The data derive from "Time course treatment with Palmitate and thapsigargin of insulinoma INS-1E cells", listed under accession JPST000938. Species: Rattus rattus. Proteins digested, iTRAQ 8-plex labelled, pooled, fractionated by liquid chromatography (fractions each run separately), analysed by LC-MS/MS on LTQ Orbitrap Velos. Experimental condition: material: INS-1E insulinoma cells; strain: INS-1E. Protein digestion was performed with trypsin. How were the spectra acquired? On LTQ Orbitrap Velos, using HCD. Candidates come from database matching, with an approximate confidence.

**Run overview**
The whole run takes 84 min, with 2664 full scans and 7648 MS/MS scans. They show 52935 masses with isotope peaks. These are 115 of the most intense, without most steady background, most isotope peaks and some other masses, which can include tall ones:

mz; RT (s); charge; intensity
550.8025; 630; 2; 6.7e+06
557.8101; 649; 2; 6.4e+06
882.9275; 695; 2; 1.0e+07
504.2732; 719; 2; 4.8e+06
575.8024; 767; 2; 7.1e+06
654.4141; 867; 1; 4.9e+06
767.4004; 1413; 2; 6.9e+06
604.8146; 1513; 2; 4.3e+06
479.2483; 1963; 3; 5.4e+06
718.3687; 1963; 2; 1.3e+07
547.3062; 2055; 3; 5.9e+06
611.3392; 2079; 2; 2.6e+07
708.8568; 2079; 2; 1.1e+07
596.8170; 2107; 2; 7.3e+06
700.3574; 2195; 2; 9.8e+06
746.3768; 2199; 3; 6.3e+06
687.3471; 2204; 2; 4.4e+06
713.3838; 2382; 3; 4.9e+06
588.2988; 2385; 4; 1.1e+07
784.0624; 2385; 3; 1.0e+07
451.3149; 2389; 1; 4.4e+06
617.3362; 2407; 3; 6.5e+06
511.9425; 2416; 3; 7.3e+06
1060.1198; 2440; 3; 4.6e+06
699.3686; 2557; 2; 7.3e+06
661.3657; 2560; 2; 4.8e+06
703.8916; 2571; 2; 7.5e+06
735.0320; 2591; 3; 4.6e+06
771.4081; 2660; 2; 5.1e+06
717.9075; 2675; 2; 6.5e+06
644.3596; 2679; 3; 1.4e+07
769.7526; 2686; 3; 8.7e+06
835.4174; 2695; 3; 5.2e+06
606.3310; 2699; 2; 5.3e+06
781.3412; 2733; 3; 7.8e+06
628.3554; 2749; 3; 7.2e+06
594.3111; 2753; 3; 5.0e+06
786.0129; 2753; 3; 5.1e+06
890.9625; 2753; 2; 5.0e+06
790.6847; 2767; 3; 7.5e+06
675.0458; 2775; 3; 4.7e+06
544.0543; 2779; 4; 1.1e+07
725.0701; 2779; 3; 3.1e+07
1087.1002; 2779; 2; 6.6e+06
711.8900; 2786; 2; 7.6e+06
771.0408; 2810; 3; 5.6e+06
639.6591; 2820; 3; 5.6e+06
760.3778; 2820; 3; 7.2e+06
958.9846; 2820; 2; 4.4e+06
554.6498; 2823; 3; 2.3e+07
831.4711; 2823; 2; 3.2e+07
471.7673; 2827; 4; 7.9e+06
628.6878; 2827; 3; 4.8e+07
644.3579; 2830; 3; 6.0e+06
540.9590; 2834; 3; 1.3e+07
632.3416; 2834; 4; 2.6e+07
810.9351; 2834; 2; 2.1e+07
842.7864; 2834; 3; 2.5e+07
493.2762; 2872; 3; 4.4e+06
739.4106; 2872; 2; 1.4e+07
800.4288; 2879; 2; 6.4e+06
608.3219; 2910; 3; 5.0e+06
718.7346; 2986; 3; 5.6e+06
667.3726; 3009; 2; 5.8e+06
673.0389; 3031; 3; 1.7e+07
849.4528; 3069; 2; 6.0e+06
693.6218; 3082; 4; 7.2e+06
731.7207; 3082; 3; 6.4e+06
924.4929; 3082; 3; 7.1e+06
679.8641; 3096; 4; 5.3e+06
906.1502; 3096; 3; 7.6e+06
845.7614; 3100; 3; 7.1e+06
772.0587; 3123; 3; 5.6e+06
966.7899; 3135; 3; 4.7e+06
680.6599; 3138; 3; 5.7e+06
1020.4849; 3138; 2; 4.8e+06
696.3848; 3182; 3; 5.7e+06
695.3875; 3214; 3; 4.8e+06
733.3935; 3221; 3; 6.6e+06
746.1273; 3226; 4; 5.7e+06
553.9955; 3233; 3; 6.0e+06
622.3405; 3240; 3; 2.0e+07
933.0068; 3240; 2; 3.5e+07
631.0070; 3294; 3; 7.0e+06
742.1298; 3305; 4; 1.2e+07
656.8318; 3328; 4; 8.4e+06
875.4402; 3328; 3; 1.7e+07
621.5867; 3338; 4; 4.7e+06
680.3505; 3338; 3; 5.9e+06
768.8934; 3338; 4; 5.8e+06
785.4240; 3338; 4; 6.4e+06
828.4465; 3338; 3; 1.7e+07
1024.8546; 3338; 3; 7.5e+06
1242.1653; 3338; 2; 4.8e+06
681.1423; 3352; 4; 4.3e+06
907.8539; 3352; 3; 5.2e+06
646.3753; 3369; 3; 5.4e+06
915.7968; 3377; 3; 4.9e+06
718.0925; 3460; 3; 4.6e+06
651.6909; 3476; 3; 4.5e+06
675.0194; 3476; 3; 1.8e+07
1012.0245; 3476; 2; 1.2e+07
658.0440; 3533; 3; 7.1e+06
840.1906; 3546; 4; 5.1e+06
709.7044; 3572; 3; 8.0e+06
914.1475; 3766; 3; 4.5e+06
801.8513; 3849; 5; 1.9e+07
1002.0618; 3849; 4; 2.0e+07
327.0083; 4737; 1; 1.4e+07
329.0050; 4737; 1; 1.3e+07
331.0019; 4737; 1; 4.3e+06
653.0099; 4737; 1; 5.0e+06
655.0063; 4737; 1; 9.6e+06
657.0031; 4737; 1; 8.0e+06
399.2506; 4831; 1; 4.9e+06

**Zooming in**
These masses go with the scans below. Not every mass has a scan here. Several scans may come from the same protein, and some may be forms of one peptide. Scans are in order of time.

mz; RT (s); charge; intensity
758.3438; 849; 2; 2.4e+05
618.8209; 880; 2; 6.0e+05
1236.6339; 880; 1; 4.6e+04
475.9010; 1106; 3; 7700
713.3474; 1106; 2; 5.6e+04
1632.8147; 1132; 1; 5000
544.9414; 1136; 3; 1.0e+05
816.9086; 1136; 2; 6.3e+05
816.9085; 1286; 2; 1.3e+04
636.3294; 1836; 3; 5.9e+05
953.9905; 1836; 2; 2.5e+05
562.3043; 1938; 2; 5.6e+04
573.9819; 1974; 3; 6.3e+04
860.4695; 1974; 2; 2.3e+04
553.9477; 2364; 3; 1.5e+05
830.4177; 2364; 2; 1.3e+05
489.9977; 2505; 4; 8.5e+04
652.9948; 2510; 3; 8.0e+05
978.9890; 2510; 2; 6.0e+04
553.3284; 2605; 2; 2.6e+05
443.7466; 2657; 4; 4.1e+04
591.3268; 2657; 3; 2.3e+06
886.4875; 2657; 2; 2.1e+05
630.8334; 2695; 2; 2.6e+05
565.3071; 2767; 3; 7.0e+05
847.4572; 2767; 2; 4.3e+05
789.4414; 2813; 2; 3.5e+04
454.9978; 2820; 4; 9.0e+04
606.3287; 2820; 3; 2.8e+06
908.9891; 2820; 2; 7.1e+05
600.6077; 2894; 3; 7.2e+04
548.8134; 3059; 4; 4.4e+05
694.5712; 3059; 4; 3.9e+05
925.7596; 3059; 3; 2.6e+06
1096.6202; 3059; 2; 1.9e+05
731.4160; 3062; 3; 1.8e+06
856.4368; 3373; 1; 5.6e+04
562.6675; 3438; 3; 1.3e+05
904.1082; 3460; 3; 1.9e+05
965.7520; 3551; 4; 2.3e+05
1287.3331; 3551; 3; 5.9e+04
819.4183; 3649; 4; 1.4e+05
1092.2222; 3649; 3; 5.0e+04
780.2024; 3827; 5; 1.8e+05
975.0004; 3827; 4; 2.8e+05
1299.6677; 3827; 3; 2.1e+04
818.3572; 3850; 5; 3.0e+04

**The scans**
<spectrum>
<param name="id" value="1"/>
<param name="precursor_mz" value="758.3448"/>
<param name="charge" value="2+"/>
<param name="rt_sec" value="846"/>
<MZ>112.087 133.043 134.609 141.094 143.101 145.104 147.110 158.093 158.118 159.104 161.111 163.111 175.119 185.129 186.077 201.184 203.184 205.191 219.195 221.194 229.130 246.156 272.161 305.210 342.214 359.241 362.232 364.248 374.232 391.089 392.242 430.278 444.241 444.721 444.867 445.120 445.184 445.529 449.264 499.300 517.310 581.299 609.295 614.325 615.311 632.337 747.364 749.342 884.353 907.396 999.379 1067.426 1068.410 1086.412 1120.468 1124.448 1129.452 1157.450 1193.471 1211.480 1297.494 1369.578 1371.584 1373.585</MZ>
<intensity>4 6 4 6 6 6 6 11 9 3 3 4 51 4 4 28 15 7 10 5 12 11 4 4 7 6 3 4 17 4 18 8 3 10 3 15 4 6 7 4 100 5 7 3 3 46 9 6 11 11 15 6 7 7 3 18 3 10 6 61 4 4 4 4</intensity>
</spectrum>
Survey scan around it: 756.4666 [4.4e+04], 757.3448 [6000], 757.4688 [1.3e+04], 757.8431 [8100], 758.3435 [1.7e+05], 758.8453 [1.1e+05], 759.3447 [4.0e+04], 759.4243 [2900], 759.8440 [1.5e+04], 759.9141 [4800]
What each peak is: 175.12 = y1, 246.16 = y2, 359.24 = y3, 430.28 = y4, 517.31 = y5, 632.34 = y6, 747.36 = y7, 907.40 = y8, 1067.43 = y9, 1124.45 = y10, 392.24 = b1, 449.26 = b2, 609.30 = b3, 884.35 = b5, 999.38 = b6, 1086.41 = b7, 1157.45 = b8, 158.09 = y1-17, 229.13 = y2-17, 342.21 = y3-17, 499.30 = y5-18, 614.33 = y6-18, 615.31 = y6-17, 1068.41 = b7-18, 364.25 = a1, 581.30 = a3, 1129.45 = a8, 749.34 = parent-18^2, 185.13 = internal-AL, 272.16 = internal-SAL, 391.09 = internal-C(cam)DD, 112.09 = immonium R-17, 133.04 = immonium C(cam), 305.21 = cleaved tag
Peptide candidates:
1) (itraq8)-SGC(cam)C(cam)DDSALAR - firm
From: Calmodulin regulated spectrin-associated protein family, member 3 (Camsap3, A0A8I6AHT4, Rattus norvegicus)

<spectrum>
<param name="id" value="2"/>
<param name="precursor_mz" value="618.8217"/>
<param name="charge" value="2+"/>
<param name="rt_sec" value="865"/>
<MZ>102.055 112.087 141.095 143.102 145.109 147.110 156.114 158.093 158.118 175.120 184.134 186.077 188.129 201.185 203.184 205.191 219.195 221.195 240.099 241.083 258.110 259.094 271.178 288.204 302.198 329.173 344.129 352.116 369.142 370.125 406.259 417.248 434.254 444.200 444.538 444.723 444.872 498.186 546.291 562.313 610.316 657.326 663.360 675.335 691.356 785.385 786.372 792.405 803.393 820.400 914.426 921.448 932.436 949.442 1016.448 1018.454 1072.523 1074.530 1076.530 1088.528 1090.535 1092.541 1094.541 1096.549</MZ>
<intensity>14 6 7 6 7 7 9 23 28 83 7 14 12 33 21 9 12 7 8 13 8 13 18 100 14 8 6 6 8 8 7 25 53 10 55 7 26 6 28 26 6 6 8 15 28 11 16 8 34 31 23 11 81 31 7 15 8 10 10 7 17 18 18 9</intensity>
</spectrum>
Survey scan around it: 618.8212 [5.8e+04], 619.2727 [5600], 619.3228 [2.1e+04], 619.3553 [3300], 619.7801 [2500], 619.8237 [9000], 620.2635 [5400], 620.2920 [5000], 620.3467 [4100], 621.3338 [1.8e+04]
What each peak is: 175.12 = y1, 288.20 = y2, 417.25 = y3, 546.29 = y4, 675.34 = y5, 803.39 = y6, 434.25 = b1, 562.31 = b2, 691.36 = b3, 820.40 = b4, 949.44 = b5, 158.09 = y1-17, 271.18 = y2-17, 657.33 = y5-18, 785.39 = y6-18, 786.37 = y6-17, 406.26 = a1, 663.36 = a3, 792.41 = a4, 921.45 = a5, 610.32 = parent-17^2, 240.10 = internal-QE-18, 241.08 = internal-EE-18, 258.11 = internal-QE, 259.09 = internal-EE, 102.06 = immonium E, 112.09 = immonium R-17
Peptide candidates:
1) (itraq8)-EQEEELR - good
From: Hepatoma-derived growth factor-related protein 2 (Hdgfl2, Q925G1, Rattus norvegicus)

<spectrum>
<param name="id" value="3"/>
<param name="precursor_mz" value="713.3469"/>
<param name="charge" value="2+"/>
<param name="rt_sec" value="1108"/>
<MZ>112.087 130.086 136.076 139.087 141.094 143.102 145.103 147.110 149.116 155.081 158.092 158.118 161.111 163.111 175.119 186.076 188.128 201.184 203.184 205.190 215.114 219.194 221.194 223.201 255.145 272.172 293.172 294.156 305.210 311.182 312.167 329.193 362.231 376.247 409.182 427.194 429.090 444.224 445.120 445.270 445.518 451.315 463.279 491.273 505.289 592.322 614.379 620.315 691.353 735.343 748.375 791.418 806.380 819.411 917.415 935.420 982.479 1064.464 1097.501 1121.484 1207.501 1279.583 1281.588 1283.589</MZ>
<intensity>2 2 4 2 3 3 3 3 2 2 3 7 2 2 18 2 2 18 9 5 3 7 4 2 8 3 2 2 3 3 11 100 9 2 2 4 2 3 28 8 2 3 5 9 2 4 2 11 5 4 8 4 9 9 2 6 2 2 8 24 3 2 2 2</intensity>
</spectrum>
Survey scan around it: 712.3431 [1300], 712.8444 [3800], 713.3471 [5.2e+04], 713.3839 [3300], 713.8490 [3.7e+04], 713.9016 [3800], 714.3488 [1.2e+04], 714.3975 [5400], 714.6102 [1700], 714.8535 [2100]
What each peak is: 175.12 = y1, 272.17 = y2, 329.19 = y3, 444.22 = y4, 735.34 = y7, 806.38 = y8, 935.42 = y9, 1064.46 = y10, 362.23 = b1, 491.27 = b2, 620.32 = b3, 691.35 = b4, 748.38 = b5, 819.41 = b6, 982.48 = b7, 1097.50 = b8, 158.09 = y1-17, 255.15 = y2-17, 311.18 = y3-18, 312.17 = y3-17, 427.19 = y4-17, 917.42 = y9-18, 463.28 = a2, 592.32 = a3, 791.42 = a6, 155.08 = internal-GP, 112.09 = immonium R-17, 136.08 = immonium Y, 305.21 = cleaved tag
Peptide candidates:
1) (itraq8)-GEEAGAYDGPR - firm
From: Protein disulfide-isomerase A3 (Pdia3, P11598, Rattus norvegicus)

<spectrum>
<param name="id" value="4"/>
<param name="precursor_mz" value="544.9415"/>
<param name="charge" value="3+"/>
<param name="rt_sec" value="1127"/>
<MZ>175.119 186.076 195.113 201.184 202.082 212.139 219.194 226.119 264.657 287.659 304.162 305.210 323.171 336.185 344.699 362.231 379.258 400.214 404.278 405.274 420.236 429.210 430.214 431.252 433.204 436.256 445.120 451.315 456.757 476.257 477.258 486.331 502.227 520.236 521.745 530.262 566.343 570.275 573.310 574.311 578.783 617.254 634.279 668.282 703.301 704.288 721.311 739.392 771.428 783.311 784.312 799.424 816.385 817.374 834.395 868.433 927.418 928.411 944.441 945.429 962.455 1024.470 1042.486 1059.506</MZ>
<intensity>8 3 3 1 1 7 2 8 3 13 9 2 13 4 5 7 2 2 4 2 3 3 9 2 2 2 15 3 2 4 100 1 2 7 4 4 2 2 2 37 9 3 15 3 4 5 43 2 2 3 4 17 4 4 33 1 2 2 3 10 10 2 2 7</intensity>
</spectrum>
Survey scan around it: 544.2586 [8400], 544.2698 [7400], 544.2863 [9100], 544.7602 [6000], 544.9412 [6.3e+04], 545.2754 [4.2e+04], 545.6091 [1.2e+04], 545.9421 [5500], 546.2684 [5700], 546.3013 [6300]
What each peak is: 175.12 = y1, 304.16 = y2, 433.20 = y3, 520.24 = y4, 634.28 = y5, 721.31 = y6, 834.40 = y7, 962.46 = y8, 1059.51 = y9, 530.26 = y9^2, 578.78 = y10^2, 362.23 = b1, 477.26 = b2, 574.31 = b3, 799.42 = b5, 502.23 = y4-18, 617.25 = y5-17, 703.30 = y6-18, 704.29 = y6-17, 816.39 = y7-18, 817.37 = y7-17, 944.44 = y8-18, 945.43 = y8-17, 1042.49 = y9-17, 521.75 = y9-17^2, 570.28 = y10-17^2, 771.43 = a5, 195.11 = internal-PP, 202.08 = internal-SN, 226.12 = internal-PQ, 323.17 = internal-PPQ, 436.26 = internal-PPQL, 305.21 = cleaved tag
Peptide candidates:
1) (itraq8)-GDPPQLSNSEER - firm
From: mitogen-activated protein kinase kinase (Map2k4, A0ABK0L269, Rattus norvegicus)

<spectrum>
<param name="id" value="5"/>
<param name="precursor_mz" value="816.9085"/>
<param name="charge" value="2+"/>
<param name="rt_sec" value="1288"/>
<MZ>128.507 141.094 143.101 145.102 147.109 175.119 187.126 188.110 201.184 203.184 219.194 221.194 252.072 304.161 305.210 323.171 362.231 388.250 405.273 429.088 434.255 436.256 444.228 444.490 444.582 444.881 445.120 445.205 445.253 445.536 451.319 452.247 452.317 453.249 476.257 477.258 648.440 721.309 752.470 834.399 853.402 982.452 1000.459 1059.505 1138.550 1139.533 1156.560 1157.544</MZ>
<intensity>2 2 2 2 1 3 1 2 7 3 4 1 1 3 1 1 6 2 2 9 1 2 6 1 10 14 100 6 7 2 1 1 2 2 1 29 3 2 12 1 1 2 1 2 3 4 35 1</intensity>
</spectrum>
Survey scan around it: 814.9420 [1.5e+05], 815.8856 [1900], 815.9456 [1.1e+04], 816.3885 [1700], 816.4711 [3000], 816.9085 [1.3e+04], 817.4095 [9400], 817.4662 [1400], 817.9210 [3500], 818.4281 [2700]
Same neutral mass as scan 4, in a different charge state, but 3 min later. Recurring here: that scan's b1, b2, y1, y2, y6, y7 and y9.
What each peak is: 175.12 = y1, 304.16 = y2, 721.31 = y6, 834.40 = y7, 1059.51 = y9, 1156.56 = y10, 362.23 = b1, 477.26 = b2, 1138.55 = y10-18, 1139.53 = y10-17, 323.17 = internal-PPQ, 436.26 = internal-PPQL, 305.21 = cleaved tag, 1157.54 = y10 M+1
Peptide candidates:
1) (itraq8)-GDPPQLSNSEER - firm
From: mitogen-activated protein kinase kinase (Map2k4, A0ABK0L269, Rattus norvegicus)

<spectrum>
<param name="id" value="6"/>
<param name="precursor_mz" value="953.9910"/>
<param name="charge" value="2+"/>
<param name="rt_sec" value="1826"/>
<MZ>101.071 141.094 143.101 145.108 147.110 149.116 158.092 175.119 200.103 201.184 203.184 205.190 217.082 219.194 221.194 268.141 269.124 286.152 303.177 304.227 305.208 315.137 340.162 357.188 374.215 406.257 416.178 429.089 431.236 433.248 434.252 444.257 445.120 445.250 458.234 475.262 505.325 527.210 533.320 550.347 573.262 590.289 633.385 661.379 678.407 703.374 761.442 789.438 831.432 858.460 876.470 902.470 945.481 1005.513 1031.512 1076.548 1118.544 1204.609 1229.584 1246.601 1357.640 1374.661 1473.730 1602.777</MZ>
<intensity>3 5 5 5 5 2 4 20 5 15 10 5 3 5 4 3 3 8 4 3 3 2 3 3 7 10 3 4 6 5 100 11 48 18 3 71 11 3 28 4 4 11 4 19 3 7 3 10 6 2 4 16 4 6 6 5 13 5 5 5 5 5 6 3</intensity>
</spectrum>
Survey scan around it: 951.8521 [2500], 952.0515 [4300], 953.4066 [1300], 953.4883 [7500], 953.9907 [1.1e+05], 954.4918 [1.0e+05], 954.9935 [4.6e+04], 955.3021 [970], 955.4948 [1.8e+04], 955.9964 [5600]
What each peak is: 175.12 = y1, 303.18 = y2, 374.22 = y3, 475.26 = y4, 590.29 = y5, 703.37 = y6, 831.43 = y7, 902.47 = y8, 1031.51 = y9, 1118.54 = y10, 1246.60 = y11, 1374.66 = y12, 1473.73 = y13, 434.25 = b1, 533.32 = b2, 661.38 = b3, 789.44 = b4, 876.47 = b5, 1005.51 = b6, 1076.55 = b7, 1204.61 = b8, 158.09 = y1-17, 286.15 = y2-17, 357.19 = y3-17, 458.23 = y4-17, 573.26 = y5-17, 1229.58 = y11-17, 1357.64 = y12-17, 858.46 = b5-18, 406.26 = a1, 505.33 = a2, 633.39 = a3, 761.44 = a4, 945.48 = parent-17^2, 200.10 = internal-AQ, 217.08 = internal-SE, 416.18 = internal-QSEA, 101.07 = immonium Q, 305.21 = cleaved tag
Peptide candidates:
1) (itraq8)-EVQQSEAQIDTAQR - firm
From: Probable ATP-dependent RNA helicase DDX27 (Ddx27, B1H269, Rattus norvegicus)

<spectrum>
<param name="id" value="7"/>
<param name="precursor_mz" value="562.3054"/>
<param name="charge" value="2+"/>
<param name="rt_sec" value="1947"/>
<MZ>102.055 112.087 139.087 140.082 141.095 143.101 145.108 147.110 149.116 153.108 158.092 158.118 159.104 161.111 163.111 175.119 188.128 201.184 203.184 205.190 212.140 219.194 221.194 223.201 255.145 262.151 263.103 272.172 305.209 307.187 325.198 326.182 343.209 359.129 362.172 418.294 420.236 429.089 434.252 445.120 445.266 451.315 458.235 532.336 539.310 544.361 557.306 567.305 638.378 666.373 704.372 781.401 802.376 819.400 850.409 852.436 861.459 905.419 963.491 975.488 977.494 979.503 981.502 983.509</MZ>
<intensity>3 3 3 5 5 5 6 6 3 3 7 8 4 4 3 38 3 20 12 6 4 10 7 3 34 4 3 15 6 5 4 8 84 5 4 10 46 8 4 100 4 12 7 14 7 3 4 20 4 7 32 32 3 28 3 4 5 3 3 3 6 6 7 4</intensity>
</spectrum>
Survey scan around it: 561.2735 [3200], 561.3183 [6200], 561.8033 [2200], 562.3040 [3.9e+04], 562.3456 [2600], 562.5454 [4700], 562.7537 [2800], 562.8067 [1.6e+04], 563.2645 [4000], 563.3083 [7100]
What each peak is: 175.12 = y1, 272.17 = y2, 343.21 = y3, 458.24 = y4, 557.31 = y5, 704.37 = y6, 420.24 = b1, 567.31 = b2, 666.37 = b3, 781.40 = b4, 852.44 = b5, 158.09 = y1-17, 255.15 = y2-17, 325.20 = y3-18, 326.18 = y3-17, 539.31 = a2, 638.38 = a3, 362.17 = internal-FVD, 112.09 = immonium R-17, 305.21 = cleaved tag
Peptide candidates:
1) (itraq8)-DFVDAPR - firm
From: Phosphatidylinositol-3-phosphatase SAC1 (Sacm1l, Q9ES21, Rattus norvegicus)

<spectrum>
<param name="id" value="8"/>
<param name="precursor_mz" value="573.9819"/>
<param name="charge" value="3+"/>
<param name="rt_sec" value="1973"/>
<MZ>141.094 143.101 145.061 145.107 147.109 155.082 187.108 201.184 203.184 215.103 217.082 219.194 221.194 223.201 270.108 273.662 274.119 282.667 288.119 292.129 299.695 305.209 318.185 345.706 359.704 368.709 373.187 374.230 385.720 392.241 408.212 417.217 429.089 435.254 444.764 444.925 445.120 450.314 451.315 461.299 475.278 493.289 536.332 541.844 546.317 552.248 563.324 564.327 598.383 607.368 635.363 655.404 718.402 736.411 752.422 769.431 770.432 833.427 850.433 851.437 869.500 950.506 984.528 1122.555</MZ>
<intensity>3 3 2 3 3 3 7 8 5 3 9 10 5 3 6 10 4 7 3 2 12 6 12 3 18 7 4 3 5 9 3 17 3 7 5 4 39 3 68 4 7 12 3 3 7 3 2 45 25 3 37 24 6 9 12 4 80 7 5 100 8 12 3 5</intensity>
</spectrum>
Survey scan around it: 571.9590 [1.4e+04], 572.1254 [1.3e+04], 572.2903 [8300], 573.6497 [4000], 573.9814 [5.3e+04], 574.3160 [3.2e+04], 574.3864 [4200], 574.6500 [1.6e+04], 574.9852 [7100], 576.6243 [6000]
What each peak is: 451.32 = y1, 598.38 = y2, 299.70 = y2^2, 655.40 = y3, 770.43 = y4, 385.72 = y4^2, 869.50 = y5, 435.25 = y5^2, 984.53 = y6, 392.24 = b1, 493.29 = b2, 564.33 = b3, 635.36 = b4, 736.41 = b5, 851.44 = b6, 950.51 = b7, 1122.56 = b9, 752.42 = y4-18, 475.28 = b2-18, 546.32 = b3-18, 718.40 = b5-18, 833.43 = b6-18, 536.33 = a3, 607.37 = a4, 187.11 = internal-DV-28, 215.10 = internal-DV, 217.08 = internal-TD, 270.11 = internal-ATD-18, 288.12 = internal-ATD, 305.21 = cleaved tag
Peptide candidates:
1) (itraq8)-STAATDVN(deam)GFK(itraq8) - firm
From: ubiquitinyl hydrolase 1 (Otud4, A0ABK0LA32, Rattus norvegicus)

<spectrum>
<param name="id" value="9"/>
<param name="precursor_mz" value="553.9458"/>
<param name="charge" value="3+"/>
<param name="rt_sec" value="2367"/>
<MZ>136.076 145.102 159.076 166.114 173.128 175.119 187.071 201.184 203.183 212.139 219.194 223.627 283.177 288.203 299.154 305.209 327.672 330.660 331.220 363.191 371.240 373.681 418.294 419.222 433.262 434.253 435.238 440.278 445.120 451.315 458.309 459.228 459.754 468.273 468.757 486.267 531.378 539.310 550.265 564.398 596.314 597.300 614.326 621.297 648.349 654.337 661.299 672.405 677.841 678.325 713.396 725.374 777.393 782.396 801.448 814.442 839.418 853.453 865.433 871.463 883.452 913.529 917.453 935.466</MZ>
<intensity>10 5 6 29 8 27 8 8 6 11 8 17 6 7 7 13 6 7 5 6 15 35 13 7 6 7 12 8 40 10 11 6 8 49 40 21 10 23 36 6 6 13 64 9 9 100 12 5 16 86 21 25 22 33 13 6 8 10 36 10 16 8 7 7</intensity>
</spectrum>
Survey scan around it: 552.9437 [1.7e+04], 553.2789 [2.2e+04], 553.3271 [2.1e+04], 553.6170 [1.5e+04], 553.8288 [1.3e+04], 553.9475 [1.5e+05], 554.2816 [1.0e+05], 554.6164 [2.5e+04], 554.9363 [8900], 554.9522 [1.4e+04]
What each peak is: 175.12 = y1, 288.20 = y2, 435.24 = y3, 550.27 = y4, 678.33 = y5, 777.39 = y6, 935.47 = y8, 468.27 = b1, 539.31 = b2, 654.34 = b3, 725.37 = b4, 782.40 = b5, 883.45 = b6, 371.24 = y3-64, 486.27 = y4-64, 614.33 = y5-64, 661.30 = y5-17, 330.66 = y5-18^2, 713.40 = y6-64, 814.44 = y7-64, 871.46 = y8-64, 917.45 = y8-18, 459.23 = y8-18^2, 865.43 = b6-18, 440.28 = a1, 159.08 = internal-GT, 187.07 = internal-AD, 136.08 = immonium Y, 305.21 = cleaved tag
Peptide candidates:
1) (itraq8)-YADAGTVQDM(ox)LR - firm
From: Conserved oligomeric Golgi complex subunit 1 (Cog1, A0A8I6AFV4, Rattus norvegicus)

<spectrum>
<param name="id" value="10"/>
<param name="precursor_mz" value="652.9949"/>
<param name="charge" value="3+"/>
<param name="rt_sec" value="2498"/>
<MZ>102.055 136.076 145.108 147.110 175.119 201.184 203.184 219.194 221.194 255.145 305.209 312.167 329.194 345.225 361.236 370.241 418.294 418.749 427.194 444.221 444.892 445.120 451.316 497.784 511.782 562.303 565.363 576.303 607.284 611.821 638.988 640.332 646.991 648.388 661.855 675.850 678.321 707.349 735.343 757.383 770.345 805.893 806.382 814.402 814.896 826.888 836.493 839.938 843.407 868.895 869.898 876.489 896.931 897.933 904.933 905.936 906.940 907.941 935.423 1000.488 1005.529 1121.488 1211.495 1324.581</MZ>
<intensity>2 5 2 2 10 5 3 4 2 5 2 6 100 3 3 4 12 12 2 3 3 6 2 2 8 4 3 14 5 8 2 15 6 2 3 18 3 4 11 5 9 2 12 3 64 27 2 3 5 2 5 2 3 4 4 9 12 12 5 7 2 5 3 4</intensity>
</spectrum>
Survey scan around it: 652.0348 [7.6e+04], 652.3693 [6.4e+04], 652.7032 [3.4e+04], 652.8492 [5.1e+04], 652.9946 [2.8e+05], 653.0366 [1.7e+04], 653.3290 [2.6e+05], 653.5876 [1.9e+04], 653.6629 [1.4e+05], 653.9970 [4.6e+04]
Relative to scan 3, this peptide measures about 531.28 Da heavier. Recurring here: that scan's y1, y3, y4, y7, y8 and y9.
What each peak is: 175.12 = y1, 329.19 = y3, 444.22 = y4, 607.28 = y5, 678.32 = y6, 735.34 = y7, 806.38 = y8, 935.42 = y9, 1121.49 = y11, 770.35 = y14^2, 418.29 = b1, 565.36 = b2, 361.24 = b3^2, 836.49 = b4, 418.75 = b4^2, 511.78 = b6^2, 576.30 = b7^2, 611.82 = b8^2, 640.33 = b9^2, 675.85 = b10^2, 757.38 = b11^2, 814.90 = b12^2, 843.41 = b13^2, 255.15 = y2-17, 312.17 = y3-17, 427.19 = y4-17, 876.49 = b5-17, 1005.53 = b6-17, 805.89 = b12-18^2, 646.99 = parent-18^3, 102.06 = immonium E, 136.08 = immonium Y, 305.21 = cleaved tag
Peptide candidates:
1) (itraq8)-IFRDGEEAGAYDGPR - firm
From: Protein disulfide-isomerase A3 (Pdia3, P11598, Rattus norvegicus)

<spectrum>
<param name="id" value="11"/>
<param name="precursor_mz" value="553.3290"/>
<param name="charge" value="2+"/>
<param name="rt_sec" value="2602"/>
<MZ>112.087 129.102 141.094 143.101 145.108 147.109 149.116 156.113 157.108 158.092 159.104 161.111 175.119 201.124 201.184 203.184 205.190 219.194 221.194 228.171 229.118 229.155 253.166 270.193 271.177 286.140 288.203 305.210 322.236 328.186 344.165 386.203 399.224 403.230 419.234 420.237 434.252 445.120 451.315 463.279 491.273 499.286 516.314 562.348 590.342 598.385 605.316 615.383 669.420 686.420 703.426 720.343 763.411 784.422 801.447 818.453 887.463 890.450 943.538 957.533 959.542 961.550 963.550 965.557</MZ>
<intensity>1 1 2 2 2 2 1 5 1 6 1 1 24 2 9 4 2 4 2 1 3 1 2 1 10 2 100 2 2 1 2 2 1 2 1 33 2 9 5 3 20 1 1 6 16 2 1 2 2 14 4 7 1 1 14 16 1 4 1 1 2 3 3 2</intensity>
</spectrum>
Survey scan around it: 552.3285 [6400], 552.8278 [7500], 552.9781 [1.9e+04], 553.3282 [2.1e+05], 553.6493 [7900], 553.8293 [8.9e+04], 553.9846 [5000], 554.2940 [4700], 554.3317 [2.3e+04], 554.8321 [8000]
What each peak is: 175.12 = y1, 288.20 = y2, 403.23 = y3, 516.31 = y4, 615.38 = y5, 686.42 = y6, 420.24 = b1, 491.27 = b2, 590.34 = b3, 703.43 = b4, 818.45 = b5, 157.11 = y1-18, 158.09 = y1-17, 270.19 = y2-18, 271.18 = y2-17, 386.20 = y3-17, 499.29 = y4-17, 463.28 = a2, 562.35 = a3, 201.12 = internal-LD-28, 229.12 = internal-LD, 328.19 = internal-VLD, 399.22 = internal-AVLD, 112.09 = immonium R-17, 305.21 = cleaved tag
Peptide candidates:
1) (itraq8)-DAVLDLR - firm
From: TAP binding protein (Tapbp, A0ABK0LGP5, Rattus norvegicus)

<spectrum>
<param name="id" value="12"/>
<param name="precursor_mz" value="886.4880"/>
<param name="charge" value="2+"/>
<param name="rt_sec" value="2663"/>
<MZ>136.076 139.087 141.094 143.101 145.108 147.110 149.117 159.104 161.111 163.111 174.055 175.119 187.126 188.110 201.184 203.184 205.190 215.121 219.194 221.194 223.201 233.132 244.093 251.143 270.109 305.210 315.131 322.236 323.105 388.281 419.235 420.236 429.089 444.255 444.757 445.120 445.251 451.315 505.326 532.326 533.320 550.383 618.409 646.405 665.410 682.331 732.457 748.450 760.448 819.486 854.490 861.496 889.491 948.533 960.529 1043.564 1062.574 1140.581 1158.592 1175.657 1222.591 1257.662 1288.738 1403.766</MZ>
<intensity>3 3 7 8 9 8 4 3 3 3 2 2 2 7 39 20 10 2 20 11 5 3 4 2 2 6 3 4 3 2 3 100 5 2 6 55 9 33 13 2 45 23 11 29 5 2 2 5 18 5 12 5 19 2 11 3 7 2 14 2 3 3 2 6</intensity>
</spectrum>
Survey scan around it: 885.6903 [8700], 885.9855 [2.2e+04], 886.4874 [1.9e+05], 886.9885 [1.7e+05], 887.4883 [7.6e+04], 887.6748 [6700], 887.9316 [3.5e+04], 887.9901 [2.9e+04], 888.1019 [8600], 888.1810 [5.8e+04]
What each peak is: 451.32 = y1, 550.38 = y2, 665.41 = y3, 420.24 = b1, 533.32 = b2, 646.41 = b3, 760.45 = b4, 889.49 = b5, 960.53 = b6, 1222.59 = b8, 748.45 = y4-64, 819.49 = y5-64, 948.53 = y6-64, 1062.57 = y7-64, 1175.66 = y8-64, 1288.74 = y9-64, 1043.56 = b7-64, 1158.59 = b8-64, 1257.66 = b9-64, 505.33 = a2, 618.41 = a3, 732.46 = a4, 861.50 = a5, 854.49 = parent-64^2, 244.09 = internal-NE, 315.13 = internal-NEA, 305.21 = cleaved tag
Peptide candidates:
1) (itraq8)-DLINEAM(ox)DVK(itraq8) - firm
From: non-specific serine/threonine protein kinase (Stk4, A0A8I5Y708, Rattus norvegicus)

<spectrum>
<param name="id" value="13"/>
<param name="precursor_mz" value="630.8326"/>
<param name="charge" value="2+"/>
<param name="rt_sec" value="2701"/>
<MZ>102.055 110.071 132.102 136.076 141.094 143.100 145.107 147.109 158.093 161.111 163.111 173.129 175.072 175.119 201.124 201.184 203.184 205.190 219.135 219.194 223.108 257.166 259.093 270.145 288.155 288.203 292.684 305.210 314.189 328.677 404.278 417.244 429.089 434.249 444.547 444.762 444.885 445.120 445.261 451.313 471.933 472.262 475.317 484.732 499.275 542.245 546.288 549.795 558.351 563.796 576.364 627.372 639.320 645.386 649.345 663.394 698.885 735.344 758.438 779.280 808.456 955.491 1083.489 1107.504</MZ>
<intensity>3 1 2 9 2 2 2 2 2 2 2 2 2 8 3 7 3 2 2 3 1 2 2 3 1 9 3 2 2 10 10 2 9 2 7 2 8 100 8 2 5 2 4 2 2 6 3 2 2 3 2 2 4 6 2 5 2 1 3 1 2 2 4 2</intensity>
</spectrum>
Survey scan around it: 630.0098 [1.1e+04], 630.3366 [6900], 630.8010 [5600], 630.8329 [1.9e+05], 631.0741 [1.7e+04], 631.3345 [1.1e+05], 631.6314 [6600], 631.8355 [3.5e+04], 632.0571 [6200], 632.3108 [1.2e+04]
What each peak is: nothing assigned
Peptide candidates: no reliable match

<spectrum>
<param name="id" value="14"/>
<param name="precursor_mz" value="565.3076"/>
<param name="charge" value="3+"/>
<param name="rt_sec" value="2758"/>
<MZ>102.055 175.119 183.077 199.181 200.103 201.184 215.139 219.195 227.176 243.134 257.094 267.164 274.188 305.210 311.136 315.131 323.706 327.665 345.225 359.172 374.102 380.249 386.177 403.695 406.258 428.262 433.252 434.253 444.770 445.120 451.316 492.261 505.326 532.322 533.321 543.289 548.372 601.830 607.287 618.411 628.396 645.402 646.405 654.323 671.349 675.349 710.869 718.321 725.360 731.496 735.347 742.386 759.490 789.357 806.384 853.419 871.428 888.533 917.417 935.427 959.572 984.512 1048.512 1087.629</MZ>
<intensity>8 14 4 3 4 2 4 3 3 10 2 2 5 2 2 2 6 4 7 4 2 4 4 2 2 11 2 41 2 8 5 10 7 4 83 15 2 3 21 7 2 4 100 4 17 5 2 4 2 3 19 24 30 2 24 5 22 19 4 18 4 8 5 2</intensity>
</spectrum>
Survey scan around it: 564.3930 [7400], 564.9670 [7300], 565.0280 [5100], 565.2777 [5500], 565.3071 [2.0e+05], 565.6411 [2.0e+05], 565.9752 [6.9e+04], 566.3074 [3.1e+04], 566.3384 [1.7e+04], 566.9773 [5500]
What each peak is: 175.12 = y1, 274.19 = y2, 345.23 = y3, 492.26 = y4, 607.29 = y5, 735.35 = y6, 806.38 = y7, 403.70 = y7^2, 935.43 = y8, 1048.51 = y9, 434.25 = b1, 533.32 = b2, 646.41 = b3, 759.49 = b4, 888.53 = b5, 959.57 = b6, 1087.63 = b7, 428.26 = y4-64, 543.29 = y5-64, 671.35 = y6-64, 718.32 = y6-17, 359.17 = y6-18^2, 742.39 = y7-64, 789.36 = y7-17, 871.43 = y8-64, 917.42 = y8-18, 984.51 = y9-64, 628.40 = b3-18, 406.26 = a1, 505.33 = a2, 618.41 = a3, 731.50 = a4, 199.18 = internal-LL-28, 200.10 = internal-AQ, 215.14 = internal-LE-28, 227.18 = internal-LL, 243.13 = internal-LE, 315.13 = internal-AQD, 102.06 = immonium E, 305.21 = cleaved tag
Peptide candidates:
1) (itraq8)-EVLLEAQDM(ox)AVR - firm
From: Large ribosomal subunit protein uL22m (Mrpl22, P0C2C0, Rattus norvegicus)

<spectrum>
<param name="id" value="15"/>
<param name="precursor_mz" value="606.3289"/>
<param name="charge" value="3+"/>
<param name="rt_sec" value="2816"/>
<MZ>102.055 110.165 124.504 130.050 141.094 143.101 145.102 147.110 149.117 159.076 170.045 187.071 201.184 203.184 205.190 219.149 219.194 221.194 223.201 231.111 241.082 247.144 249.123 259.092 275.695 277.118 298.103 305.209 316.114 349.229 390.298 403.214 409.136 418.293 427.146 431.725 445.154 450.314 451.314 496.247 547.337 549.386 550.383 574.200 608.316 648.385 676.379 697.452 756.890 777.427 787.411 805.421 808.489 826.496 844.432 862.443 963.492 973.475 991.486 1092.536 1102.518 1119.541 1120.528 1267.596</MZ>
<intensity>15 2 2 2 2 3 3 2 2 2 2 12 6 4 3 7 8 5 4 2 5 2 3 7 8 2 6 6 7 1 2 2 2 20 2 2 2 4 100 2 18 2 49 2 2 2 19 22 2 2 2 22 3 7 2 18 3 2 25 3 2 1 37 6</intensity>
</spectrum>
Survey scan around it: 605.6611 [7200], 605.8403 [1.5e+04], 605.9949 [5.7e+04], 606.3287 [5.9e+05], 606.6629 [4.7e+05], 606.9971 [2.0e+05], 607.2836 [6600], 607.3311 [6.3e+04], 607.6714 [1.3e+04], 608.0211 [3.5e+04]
What each peak is: 451.31 = y1, 550.38 = y2, 275.70 = y2^2, 697.45 = y3, 349.23 = y3^2, 826.50 = y4, 418.29 = b1, 547.34 = b2, 676.38 = b3, 805.42 = b4, 862.44 = b5, 991.49 = b6, 1120.53 = b7, 1267.60 = b8, 808.49 = y4-18, 787.41 = b4-18, 844.43 = b5-18, 973.48 = b6-18, 1102.52 = b7-18, 390.30 = a1, 648.39 = a3, 777.43 = a4, 963.49 = a6, 1092.54 = a7, 159.08 = internal-EG-28, 187.07 = internal-EG, 219.15 = internal-FV-28, 241.08 = internal-EE-18, 247.14 = internal-FV, 249.12 = internal-EF-28, 259.09 = internal-EE, 277.12 = internal-EF, 298.10 = internal-EEG-18, 316.11 = internal-EEG, 445.15 = internal-EEEG, 102.06 = immonium E, 305.21 = cleaved tag
Peptide candidates:
1) (itraq8)-LEEEGEEFVK(itraq8) - firm
From: Sterol carrier protein 2 (Scp2, P11915, Rattus norvegicus)

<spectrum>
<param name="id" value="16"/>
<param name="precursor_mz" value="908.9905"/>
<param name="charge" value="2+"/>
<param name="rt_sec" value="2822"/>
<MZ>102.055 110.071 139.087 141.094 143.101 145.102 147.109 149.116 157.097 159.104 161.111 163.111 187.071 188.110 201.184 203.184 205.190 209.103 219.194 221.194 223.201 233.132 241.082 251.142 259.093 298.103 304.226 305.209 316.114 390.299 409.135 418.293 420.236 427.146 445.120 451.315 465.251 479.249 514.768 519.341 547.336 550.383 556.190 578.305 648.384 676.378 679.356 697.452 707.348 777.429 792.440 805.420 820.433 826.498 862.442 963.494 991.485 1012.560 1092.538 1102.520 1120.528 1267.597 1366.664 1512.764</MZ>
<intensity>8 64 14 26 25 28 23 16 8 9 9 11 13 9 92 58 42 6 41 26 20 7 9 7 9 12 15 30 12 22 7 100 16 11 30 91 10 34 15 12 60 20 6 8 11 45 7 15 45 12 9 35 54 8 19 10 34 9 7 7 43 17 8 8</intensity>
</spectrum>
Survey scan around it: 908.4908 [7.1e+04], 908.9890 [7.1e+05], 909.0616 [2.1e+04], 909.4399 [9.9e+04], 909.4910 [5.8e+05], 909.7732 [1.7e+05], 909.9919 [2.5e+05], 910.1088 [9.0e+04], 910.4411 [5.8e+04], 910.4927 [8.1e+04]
The same neutral mass as scan 15, at another charge and at about the same time. Recurring here: scan 15's b5, b6, b7, b8, y1, y2, y3 and y4.
What each peak is: 451.32 = y1, 550.38 = y2, 697.45 = y3, 826.50 = y4, 1012.56 = y6, 418.29 = b1, 547.34 = b2, 676.38 = b3, 805.42 = b4, 862.44 = b5, 991.49 = b6, 1120.53 = b7, 1267.60 = b8, 1366.66 = b9, 1102.52 = b7-18, 390.30 = a1, 519.34 = a2, 648.38 = a3, 777.43 = a4, 963.49 = a6, 1092.54 = a7, 298.10 = internal-EEG-18, 316.11 = internal-EEG, 102.06 = immonium E, 305.21 = cleaved tag
Peptide candidates:
1) (itraq8)-LEEEGEEFVK(itraq8) - firm
From: Sterol carrier protein 2 (Scp2, P11915, Rattus norvegicus)

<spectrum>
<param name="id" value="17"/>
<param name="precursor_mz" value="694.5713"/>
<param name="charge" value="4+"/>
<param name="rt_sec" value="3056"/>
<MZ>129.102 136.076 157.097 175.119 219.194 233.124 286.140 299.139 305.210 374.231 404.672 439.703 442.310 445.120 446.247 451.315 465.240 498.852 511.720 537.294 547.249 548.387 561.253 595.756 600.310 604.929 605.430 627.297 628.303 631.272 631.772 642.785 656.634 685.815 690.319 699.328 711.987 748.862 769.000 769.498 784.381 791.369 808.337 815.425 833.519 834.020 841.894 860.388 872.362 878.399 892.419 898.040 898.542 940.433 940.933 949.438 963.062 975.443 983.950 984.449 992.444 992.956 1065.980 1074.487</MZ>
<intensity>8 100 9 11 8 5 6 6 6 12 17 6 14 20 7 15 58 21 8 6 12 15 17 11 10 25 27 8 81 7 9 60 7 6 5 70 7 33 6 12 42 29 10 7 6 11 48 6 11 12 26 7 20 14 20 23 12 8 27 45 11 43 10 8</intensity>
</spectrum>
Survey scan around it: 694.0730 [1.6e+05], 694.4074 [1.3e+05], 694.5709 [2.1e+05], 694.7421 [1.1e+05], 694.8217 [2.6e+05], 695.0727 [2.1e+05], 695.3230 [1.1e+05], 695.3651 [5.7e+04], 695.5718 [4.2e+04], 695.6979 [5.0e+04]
What each peak is: 175.12 = y1, 446.25 = y3, 808.34 = y6, 404.67 = y6^2, 511.72 = y8^2, 642.79 = y10^2, 699.33 = y11^2, 748.86 = y12^2, 784.38 = y13^2, 841.89 = y14^2, 892.42 = y15^2, 949.44 = y16^2, 992.96 = y17^2, 1074.49 = y18^2, 465.24 = b1, 628.30 = b2, 791.37 = b3, 878.40 = b4, 992.44 = b5, 940.43 = y16-18^2, 940.93 = y16-17^2, 983.95 = y17-18^2, 984.45 = y17-17^2, 1065.98 = y18-17^2, 860.39 = b4-18, 600.31 = a2, 690.32 = parent-17^4, 286.14 = internal-DAV, 136.08 = immonium Y, 305.21 = cleaved tag
Peptide candidates:
1) (itraq8)-C(cam)YYSNTDAVIYVVDSC(cam)DRDR - firm
From: ADP-ribosylation factor-like protein 1 (Arl1, P61212, Rattus norvegicus)

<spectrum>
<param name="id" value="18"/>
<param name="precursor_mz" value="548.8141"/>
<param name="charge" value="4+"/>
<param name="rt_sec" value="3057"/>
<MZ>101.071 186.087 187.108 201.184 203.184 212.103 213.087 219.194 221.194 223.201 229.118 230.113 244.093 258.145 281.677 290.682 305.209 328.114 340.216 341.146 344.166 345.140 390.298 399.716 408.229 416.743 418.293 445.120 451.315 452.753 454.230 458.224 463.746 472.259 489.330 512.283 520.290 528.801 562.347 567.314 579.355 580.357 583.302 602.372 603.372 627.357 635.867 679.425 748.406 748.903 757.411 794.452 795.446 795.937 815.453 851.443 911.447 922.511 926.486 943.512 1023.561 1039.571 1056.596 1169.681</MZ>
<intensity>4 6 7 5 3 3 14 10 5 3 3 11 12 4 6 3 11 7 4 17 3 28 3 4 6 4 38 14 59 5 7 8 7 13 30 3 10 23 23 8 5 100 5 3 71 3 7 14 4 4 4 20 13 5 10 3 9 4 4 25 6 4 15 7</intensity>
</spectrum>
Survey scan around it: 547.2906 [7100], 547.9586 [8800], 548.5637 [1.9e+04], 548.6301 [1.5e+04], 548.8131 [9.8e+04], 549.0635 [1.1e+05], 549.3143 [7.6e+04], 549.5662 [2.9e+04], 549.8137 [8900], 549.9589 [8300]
What each peak is: 451.32 = y1, 580.36 = y2, 290.68 = y2^2, 679.43 = y3, 340.22 = y3^2, 794.45 = y4, 922.51 = y5, 1023.56 = y6, 512.28 = y6^2, 418.29 = b1, 489.33 = b2, 603.37 = b3, 815.45 = b5, 943.51 = b6, 1056.60 = b7, 1169.68 = b8, 562.35 = y2-18, 281.68 = y2-18^2, 452.75 = y5-18^2, 926.49 = b6-17, 1039.57 = b7-17, 390.30 = a1, 186.09 = internal-AN, 212.10 = internal-NP, 213.09 = internal-PD, 229.12 = internal-VE, 230.11 = internal-TQ, 244.09 = internal-DQ, 341.15 = internal-PDQ, 345.14 = internal-TQD, 454.23 = internal-PDQL, 458.22 = internal-LTQD, 567.31 = internal-PDQLL, 101.07 = immonium Q, 305.21 = cleaved tag, 795.45 = y4 M+1
Peptide candidates:
1) (itraq8)-IANPDQLLTQDVEK(itraq8) - firm
From: ATP-binding cassette sub-family D member 3 (Abcd3, P16970, Rattus norvegicus)

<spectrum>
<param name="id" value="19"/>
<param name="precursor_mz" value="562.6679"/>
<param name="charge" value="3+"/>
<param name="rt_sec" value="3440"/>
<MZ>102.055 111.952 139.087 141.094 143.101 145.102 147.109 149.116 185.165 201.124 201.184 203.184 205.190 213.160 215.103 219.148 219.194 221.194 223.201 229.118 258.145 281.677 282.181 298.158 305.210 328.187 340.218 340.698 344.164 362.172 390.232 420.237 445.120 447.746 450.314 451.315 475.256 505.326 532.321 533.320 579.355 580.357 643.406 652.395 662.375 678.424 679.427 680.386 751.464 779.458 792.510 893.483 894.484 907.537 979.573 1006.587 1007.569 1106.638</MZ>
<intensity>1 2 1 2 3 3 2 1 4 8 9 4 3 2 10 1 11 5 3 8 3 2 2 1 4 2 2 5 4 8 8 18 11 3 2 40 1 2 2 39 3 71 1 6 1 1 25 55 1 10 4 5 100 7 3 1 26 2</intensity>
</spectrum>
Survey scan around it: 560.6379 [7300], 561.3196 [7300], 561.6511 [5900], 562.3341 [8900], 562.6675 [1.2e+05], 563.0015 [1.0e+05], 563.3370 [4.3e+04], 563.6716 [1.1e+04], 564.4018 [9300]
What each peak is: 451.32 = y1, 580.36 = y2, 679.43 = y3, 340.22 = y3^2, 792.51 = y4, 907.54 = y5, 420.24 = b1, 533.32 = b2, 680.39 = b3, 779.46 = b4, 894.48 = b5, 1007.57 = b6, 1106.64 = b7, 281.68 = y2-18^2, 662.38 = b3-18, 505.33 = a2, 652.40 = a3, 751.46 = a4, 979.57 = a6, 185.17 = internal-LV-28, 201.12 = internal-DL-28, 213.16 = internal-LV, 215.10 = internal-VD, 229.12 = internal-DL, 328.19 = internal-VDL, 362.17 = internal-FVD, 475.26 = internal-LFVD, 102.06 = immonium E, 305.21 = cleaved tag
Peptide candidates:
1) (itraq8)-DLFVDLVEK(itraq8) - firm
From: Fibroblast growth factor (Acidic) intracellular binding protein, isoform CRA_d (Fibp, A6HZ60, Rattus norvegicus)

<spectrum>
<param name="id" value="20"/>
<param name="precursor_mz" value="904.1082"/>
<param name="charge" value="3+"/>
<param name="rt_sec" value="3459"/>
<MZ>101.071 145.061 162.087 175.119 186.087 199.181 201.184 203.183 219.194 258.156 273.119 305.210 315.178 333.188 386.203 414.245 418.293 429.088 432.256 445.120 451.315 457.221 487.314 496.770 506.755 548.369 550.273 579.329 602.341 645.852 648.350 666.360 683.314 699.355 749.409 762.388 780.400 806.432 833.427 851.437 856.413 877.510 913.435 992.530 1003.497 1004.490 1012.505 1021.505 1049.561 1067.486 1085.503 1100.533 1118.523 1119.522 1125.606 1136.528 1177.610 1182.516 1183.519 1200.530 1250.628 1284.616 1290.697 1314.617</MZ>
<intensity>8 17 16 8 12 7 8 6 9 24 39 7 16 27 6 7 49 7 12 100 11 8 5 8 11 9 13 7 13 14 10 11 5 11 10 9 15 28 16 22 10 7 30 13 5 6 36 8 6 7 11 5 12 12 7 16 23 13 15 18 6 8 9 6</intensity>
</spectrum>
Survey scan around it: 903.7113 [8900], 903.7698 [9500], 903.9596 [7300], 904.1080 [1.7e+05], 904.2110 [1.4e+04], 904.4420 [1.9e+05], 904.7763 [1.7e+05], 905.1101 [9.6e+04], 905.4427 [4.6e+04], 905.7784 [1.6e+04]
What each peak is: 175.12 = y1, 333.19 = y3, 432.26 = y4, 579.33 = y5, 666.36 = y6, 780.40 = y7, 851.44 = y8, 418.29 = b1, 258.16 = y2-18, 315.18 = y3-18, 414.25 = y4-18, 648.35 = y6-18, 762.39 = y7-18, 833.43 = y8-18, 273.12 = internal-SGQ, 386.20 = internal-SGQL, 101.07 = immonium Q, 305.21 = cleaved tag
Peptide candidates:
1) (itraq8)-LC(cam)DFGVSGQLIDSM(diox)ANSFVGTR - speculative
From: Dual specificity mitogen-activated protein kinase kinase 1 (Map2k1, Q01986, Rattus norvegicus) (or a close relative), if the peptide is right

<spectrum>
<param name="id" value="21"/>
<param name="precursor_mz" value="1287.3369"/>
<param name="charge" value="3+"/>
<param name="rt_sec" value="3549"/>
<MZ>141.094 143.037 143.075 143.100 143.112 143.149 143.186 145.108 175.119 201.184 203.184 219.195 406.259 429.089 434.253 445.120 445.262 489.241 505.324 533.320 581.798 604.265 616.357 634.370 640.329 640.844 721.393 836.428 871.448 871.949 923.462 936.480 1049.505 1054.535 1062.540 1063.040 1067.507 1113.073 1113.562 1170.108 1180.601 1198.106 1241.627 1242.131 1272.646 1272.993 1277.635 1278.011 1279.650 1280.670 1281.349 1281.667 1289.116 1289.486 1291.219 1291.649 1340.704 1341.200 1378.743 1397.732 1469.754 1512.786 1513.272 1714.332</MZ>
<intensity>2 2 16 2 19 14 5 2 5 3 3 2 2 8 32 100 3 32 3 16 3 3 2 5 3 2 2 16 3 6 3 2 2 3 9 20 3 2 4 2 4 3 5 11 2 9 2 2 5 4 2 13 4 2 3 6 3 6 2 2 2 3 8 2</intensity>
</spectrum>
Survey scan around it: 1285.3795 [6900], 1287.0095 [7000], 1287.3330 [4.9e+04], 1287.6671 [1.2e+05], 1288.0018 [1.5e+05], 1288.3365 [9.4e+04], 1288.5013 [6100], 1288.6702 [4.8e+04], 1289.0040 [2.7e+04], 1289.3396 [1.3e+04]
What each peak is: 175.12 = y1, 489.24 = y4, 604.27 = y5, 871.45 = y14^2, 1062.54 = y18^2, 1113.07 = y19^2, 1198.11 = y21^2, 1241.63 = y22^2, 1340.70 = y24^2, 1512.79 = y28^2, 434.25 = b1, 533.32 = b2, 634.37 = b3, 721.39 = b4, 836.43 = b5, 923.46 = b6, 1067.51 = b8, 1180.60 = b9, 1279.65 = b10, 1378.74 = b11, 616.36 = b3-18, 1049.51 = b8-18, 406.26 = a1, 505.32 = a2, 1281.35 = parent-18^3, 1281.67 = parent-17^3, 871.95 = y14^2 M+1, 1063.04 = y18^2 M+1, 1113.56 = y19^2 M+1, 1242.13 = y22^2 M+1, 1280.67 = b10 M+1, 1341.20 = y24^2 M+1, 1513.27 = y28^2 M+1
Peptide candidates:
1) (itraq8)-EVTSDSGSIVVSGLTPGVEYTYTIQVLRDGQER - firm
From: Fibronectin (Fn1, P04937, Rattus norvegicus)

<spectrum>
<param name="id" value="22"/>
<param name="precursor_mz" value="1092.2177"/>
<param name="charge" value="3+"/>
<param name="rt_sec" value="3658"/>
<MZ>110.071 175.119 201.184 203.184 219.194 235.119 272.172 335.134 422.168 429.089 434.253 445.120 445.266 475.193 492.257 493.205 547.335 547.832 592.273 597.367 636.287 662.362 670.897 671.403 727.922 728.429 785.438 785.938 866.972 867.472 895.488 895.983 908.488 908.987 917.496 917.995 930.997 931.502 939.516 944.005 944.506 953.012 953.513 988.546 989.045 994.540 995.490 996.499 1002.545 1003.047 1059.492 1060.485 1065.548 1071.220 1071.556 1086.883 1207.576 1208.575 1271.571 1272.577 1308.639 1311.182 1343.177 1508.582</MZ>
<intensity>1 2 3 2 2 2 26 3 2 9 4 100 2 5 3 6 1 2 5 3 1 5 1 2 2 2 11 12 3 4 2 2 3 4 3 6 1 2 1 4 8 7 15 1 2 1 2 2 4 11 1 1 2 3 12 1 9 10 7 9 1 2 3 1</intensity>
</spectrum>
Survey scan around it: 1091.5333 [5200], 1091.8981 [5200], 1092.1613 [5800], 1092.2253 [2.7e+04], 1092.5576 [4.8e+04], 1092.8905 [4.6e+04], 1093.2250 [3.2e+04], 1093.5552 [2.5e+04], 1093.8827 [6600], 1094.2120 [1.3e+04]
What each peak is: 175.12 = y1, 636.29 = y5, 1059.49 = y8, 1271.57 = y10, 434.25 = b1, 547.34 = b2, 662.36 = b3, 547.83 = b4^2, 597.37 = b5^2, 670.90 = b6^2, 727.92 = b7^2, 785.44 = b8^2, 866.97 = b9^2, 917.50 = b10^2, 953.01 = b11^2, 1002.55 = b12^2, 995.49 = y8-64, 1207.58 = y10-64, 908.49 = b10-18^2, 908.99 = b10-17^2, 944.01 = b11-18^2, 944.51 = b11-17^2, 1311.18 = b17-18^2, 671.40 = b6^2 M+1, 728.43 = b7^2 M+1, 785.94 = b8^2 M+1, 867.47 = b9^2 M+1, 918.00 = b10^2 M+1, 953.51 = b11^2 M+1, 1060.49 = y8 M+1, 1208.58 = y10-64 M+1, 1272.58 = y10 M+1
Peptide candidates:
1) (itraq8)-ELDK(itraq8)VFNDYTAVPDLYFENAM(ox)R - firm
From: Endothelin-converting enzyme 1 (Ece1, P42893, Rattus norvegicus)

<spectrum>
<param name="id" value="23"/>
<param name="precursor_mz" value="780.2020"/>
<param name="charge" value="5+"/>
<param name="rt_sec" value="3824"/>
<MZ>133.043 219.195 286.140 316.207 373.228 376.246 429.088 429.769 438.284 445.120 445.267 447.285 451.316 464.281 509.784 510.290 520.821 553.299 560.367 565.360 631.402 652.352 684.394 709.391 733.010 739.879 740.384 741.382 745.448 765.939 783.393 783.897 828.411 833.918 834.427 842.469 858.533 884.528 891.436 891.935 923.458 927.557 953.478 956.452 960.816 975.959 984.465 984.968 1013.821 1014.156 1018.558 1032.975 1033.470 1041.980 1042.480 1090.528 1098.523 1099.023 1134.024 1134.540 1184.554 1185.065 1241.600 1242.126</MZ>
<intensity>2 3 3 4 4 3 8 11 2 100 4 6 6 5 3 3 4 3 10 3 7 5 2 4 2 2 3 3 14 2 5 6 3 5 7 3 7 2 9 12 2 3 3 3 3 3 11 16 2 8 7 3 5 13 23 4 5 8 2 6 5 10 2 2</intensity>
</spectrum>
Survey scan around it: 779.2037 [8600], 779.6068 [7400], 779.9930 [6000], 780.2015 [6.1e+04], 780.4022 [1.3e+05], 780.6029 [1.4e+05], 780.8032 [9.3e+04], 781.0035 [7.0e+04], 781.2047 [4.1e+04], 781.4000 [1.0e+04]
What each peak is: 451.32 = y1, 565.36 = y2, 739.88 = y10^2, 783.39 = y11^2, 833.92 = y12^2, 891.44 = y13^2, 984.47 = y15^2, 1041.98 = y16^2, 1098.52 = y17^2, 1134.02 = y18^2, 1184.55 = y19^2, 1013.82 = y25^3, 376.25 = b1, 447.29 = b2, 560.37 = b3, 631.40 = b4, 745.45 = b5, 858.53 = b6, 1018.56 = b7, 975.96 = y15-17^2, 1032.98 = y16-18^2, 1033.47 = y16-17^2, 286.14 = internal-IGD, 133.04 = immonium C(cam), 740.38 = y10^2 M+1, 783.90 = y11^2 M+1, 834.43 = y12^2 M+1, 891.94 = y13^2 M+1, 984.97 = y15^2 M+1, 1014.16 = y25^3 M+1, 1042.48 = y16^2 M+1, 1099.02 = y17^2 M+1, 1134.54 = y18^2 M+1, 1185.07 = y19^2 M+1
Peptide candidates:
1) (itraq8)-AAIANLC(cam)IGDLITAIDGEDTSSM(ox)THLEAQNK(itraq8) - firm
From: PDZ and LIM domain protein 1 (Pdlim1, P52944, Rattus norvegicus)

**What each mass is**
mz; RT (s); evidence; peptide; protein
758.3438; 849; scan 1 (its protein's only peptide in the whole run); (itraq8)-SGC(cam)C(cam)DDSALAR; Camsap3 (rests on one peptide)
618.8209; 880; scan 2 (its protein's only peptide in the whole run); (itraq8)-EQEEELR; Hdgfl2 (rests on one peptide)
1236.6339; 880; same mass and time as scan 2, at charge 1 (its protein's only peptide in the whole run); (itraq8)-EQEEELR; Hdgfl2 (rests on one peptide)
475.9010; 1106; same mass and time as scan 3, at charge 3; (itraq8)-GEEAGAYDGPR; Pdia3
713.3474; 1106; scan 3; (itraq8)-GEEAGAYDGPR; Pdia3
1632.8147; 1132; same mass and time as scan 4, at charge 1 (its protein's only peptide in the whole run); (itraq8)-GDPPQLSNSEER; Map2k4 (rests on one peptide)
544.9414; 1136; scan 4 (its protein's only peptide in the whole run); (itraq8)-GDPPQLSNSEER; Map2k4 (rests on one peptide)
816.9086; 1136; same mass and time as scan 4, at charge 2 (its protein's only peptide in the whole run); (itraq8)-GDPPQLSNSEER; Map2k4 (rests on one peptide)
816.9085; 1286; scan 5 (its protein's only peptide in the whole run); (itraq8)-GDPPQLSNSEER; Map2k4 (rests on one peptide)
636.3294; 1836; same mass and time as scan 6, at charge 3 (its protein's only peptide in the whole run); (itraq8)-EVQQSEAQIDTAQR; Ddx27 (rests on one peptide)
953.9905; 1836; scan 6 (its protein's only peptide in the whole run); (itraq8)-EVQQSEAQIDTAQR; Ddx27 (rests on one peptide)
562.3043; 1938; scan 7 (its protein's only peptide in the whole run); (itraq8)-DFVDAPR; Sacm1l (rests on one peptide)
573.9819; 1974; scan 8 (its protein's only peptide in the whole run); (itraq8)-STAATDVN(deam)GFK(itraq8); Otud4 (rests on one peptide)
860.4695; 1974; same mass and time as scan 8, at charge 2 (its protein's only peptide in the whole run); (itraq8)-STAATDVN(deam)GFK(itraq8); Otud4 (rests on one peptide)
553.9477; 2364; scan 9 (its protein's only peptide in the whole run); (itraq8)-YADAGTVQDM(ox)LR; Cog1 (rests on one peptide)
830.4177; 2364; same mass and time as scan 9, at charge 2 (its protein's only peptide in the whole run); (itraq8)-YADAGTVQDM(ox)LR; Cog1 (rests on one peptide)
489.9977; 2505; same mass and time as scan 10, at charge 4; (itraq8)-IFRDGEEAGAYDGPR; Pdia3
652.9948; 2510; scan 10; (itraq8)-IFRDGEEAGAYDGPR; Pdia3
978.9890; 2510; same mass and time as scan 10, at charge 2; (itraq8)-IFRDGEEAGAYDGPR; Pdia3
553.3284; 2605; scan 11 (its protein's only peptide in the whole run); (itraq8)-DAVLDLR; Tapbp (rests on one peptide)
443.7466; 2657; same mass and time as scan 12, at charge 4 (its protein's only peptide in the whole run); (itraq8)-DLINEAM(ox)DVK(itraq8); Stk4 (rests on one peptide)
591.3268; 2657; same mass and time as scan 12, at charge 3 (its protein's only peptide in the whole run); (itraq8)-DLINEAM(ox)DVK(itraq8); Stk4 (rests on one peptide)
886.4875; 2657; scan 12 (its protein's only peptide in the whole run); (itraq8)-DLINEAM(ox)DVK(itraq8); Stk4 (rests on one peptide)
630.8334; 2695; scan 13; not assigned; -
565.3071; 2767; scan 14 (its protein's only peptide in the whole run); (itraq8)-EVLLEAQDM(ox)AVR; Mrpl22 (rests on one peptide)
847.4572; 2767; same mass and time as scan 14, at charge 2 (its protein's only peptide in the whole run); (itraq8)-EVLLEAQDM(ox)AVR; Mrpl22 (rests on one peptide)
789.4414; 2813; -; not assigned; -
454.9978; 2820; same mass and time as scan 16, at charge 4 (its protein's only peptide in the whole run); (itraq8)-LEEEGEEFVK(itraq8); Scp2 (rests on one peptide)
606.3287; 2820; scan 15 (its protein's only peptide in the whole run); (itraq8)-LEEEGEEFVK(itraq8); Scp2 (rests on one peptide)
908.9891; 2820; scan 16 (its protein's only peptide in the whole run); (itraq8)-LEEEGEEFVK(itraq8); Scp2 (rests on one peptide)
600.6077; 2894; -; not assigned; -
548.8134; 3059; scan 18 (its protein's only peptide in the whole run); (itraq8)-IANPDQLLTQDVEK(itraq8); Abcd3 (rests on one peptide)
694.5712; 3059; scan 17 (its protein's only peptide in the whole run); (itraq8)-C(cam)YYSNTDAVIYVVDSC(cam)DRDR; Arl1 (rests on one peptide)
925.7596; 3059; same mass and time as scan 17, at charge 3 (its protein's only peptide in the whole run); (itraq8)-C(cam)YYSNTDAVIYVVDSC(cam)DRDR; Arl1 (rests on one peptide)
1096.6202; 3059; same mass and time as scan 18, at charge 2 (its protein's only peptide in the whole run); (itraq8)-IANPDQLLTQDVEK(itraq8); Abcd3 (rests on one peptide)
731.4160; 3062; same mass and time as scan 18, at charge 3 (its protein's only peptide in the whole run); (itraq8)-IANPDQLLTQDVEK(itraq8); Abcd3 (rests on one peptide)
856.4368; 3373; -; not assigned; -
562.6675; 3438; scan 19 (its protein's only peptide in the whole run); (itraq8)-DLFVDLVEK(itraq8); Fibp (rests on one peptide)
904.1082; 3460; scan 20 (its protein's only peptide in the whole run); (itraq8)-LC(cam)DFGVSGQLIDSM(diox)ANSFVGTR (only a guess); Map2k1 (or a close relative), if the peptide is right (rests on one peptide)
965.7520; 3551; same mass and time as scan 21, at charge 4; (itraq8)-EVTSDSGSIVVSGLTPGVEYTYTIQVLRDGQER; Fn1
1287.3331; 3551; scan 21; (itraq8)-EVTSDSGSIVVSGLTPGVEYTYTIQVLRDGQER; Fn1
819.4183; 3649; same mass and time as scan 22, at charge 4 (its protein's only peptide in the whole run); (itraq8)-ELDK(itraq8)VFNDYTAVPDLYFENAM(ox)R; Ece1 (rests on one peptide)
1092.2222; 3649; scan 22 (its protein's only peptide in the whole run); (itraq8)-ELDK(itraq8)VFNDYTAVPDLYFENAM(ox)R; Ece1 (rests on one peptide)
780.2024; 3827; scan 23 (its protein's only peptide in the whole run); (itraq8)-AAIANLC(cam)IGDLITAIDGEDTSSM(ox)THLEAQNK(itraq8); Pdlim1 (rests on one peptide)
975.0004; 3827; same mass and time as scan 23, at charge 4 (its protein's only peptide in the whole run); (itraq8)-AAIANLC(cam)IGDLITAIDGEDTSSM(ox)THLEAQNK(itraq8); Pdlim1 (rests on one peptide)
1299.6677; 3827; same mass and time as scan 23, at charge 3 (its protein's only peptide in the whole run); (itraq8)-AAIANLC(cam)IGDLITAIDGEDTSSM(ox)THLEAQNK(itraq8); Pdlim1 (rests on one peptide)
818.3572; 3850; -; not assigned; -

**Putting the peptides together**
- Scans 3 and 10: 2 peptides of Protein disulfide-isomerase A3 (Pdia3, P11598, Rattus norvegicus). These scans cover residues 105-119 of its 505 residues.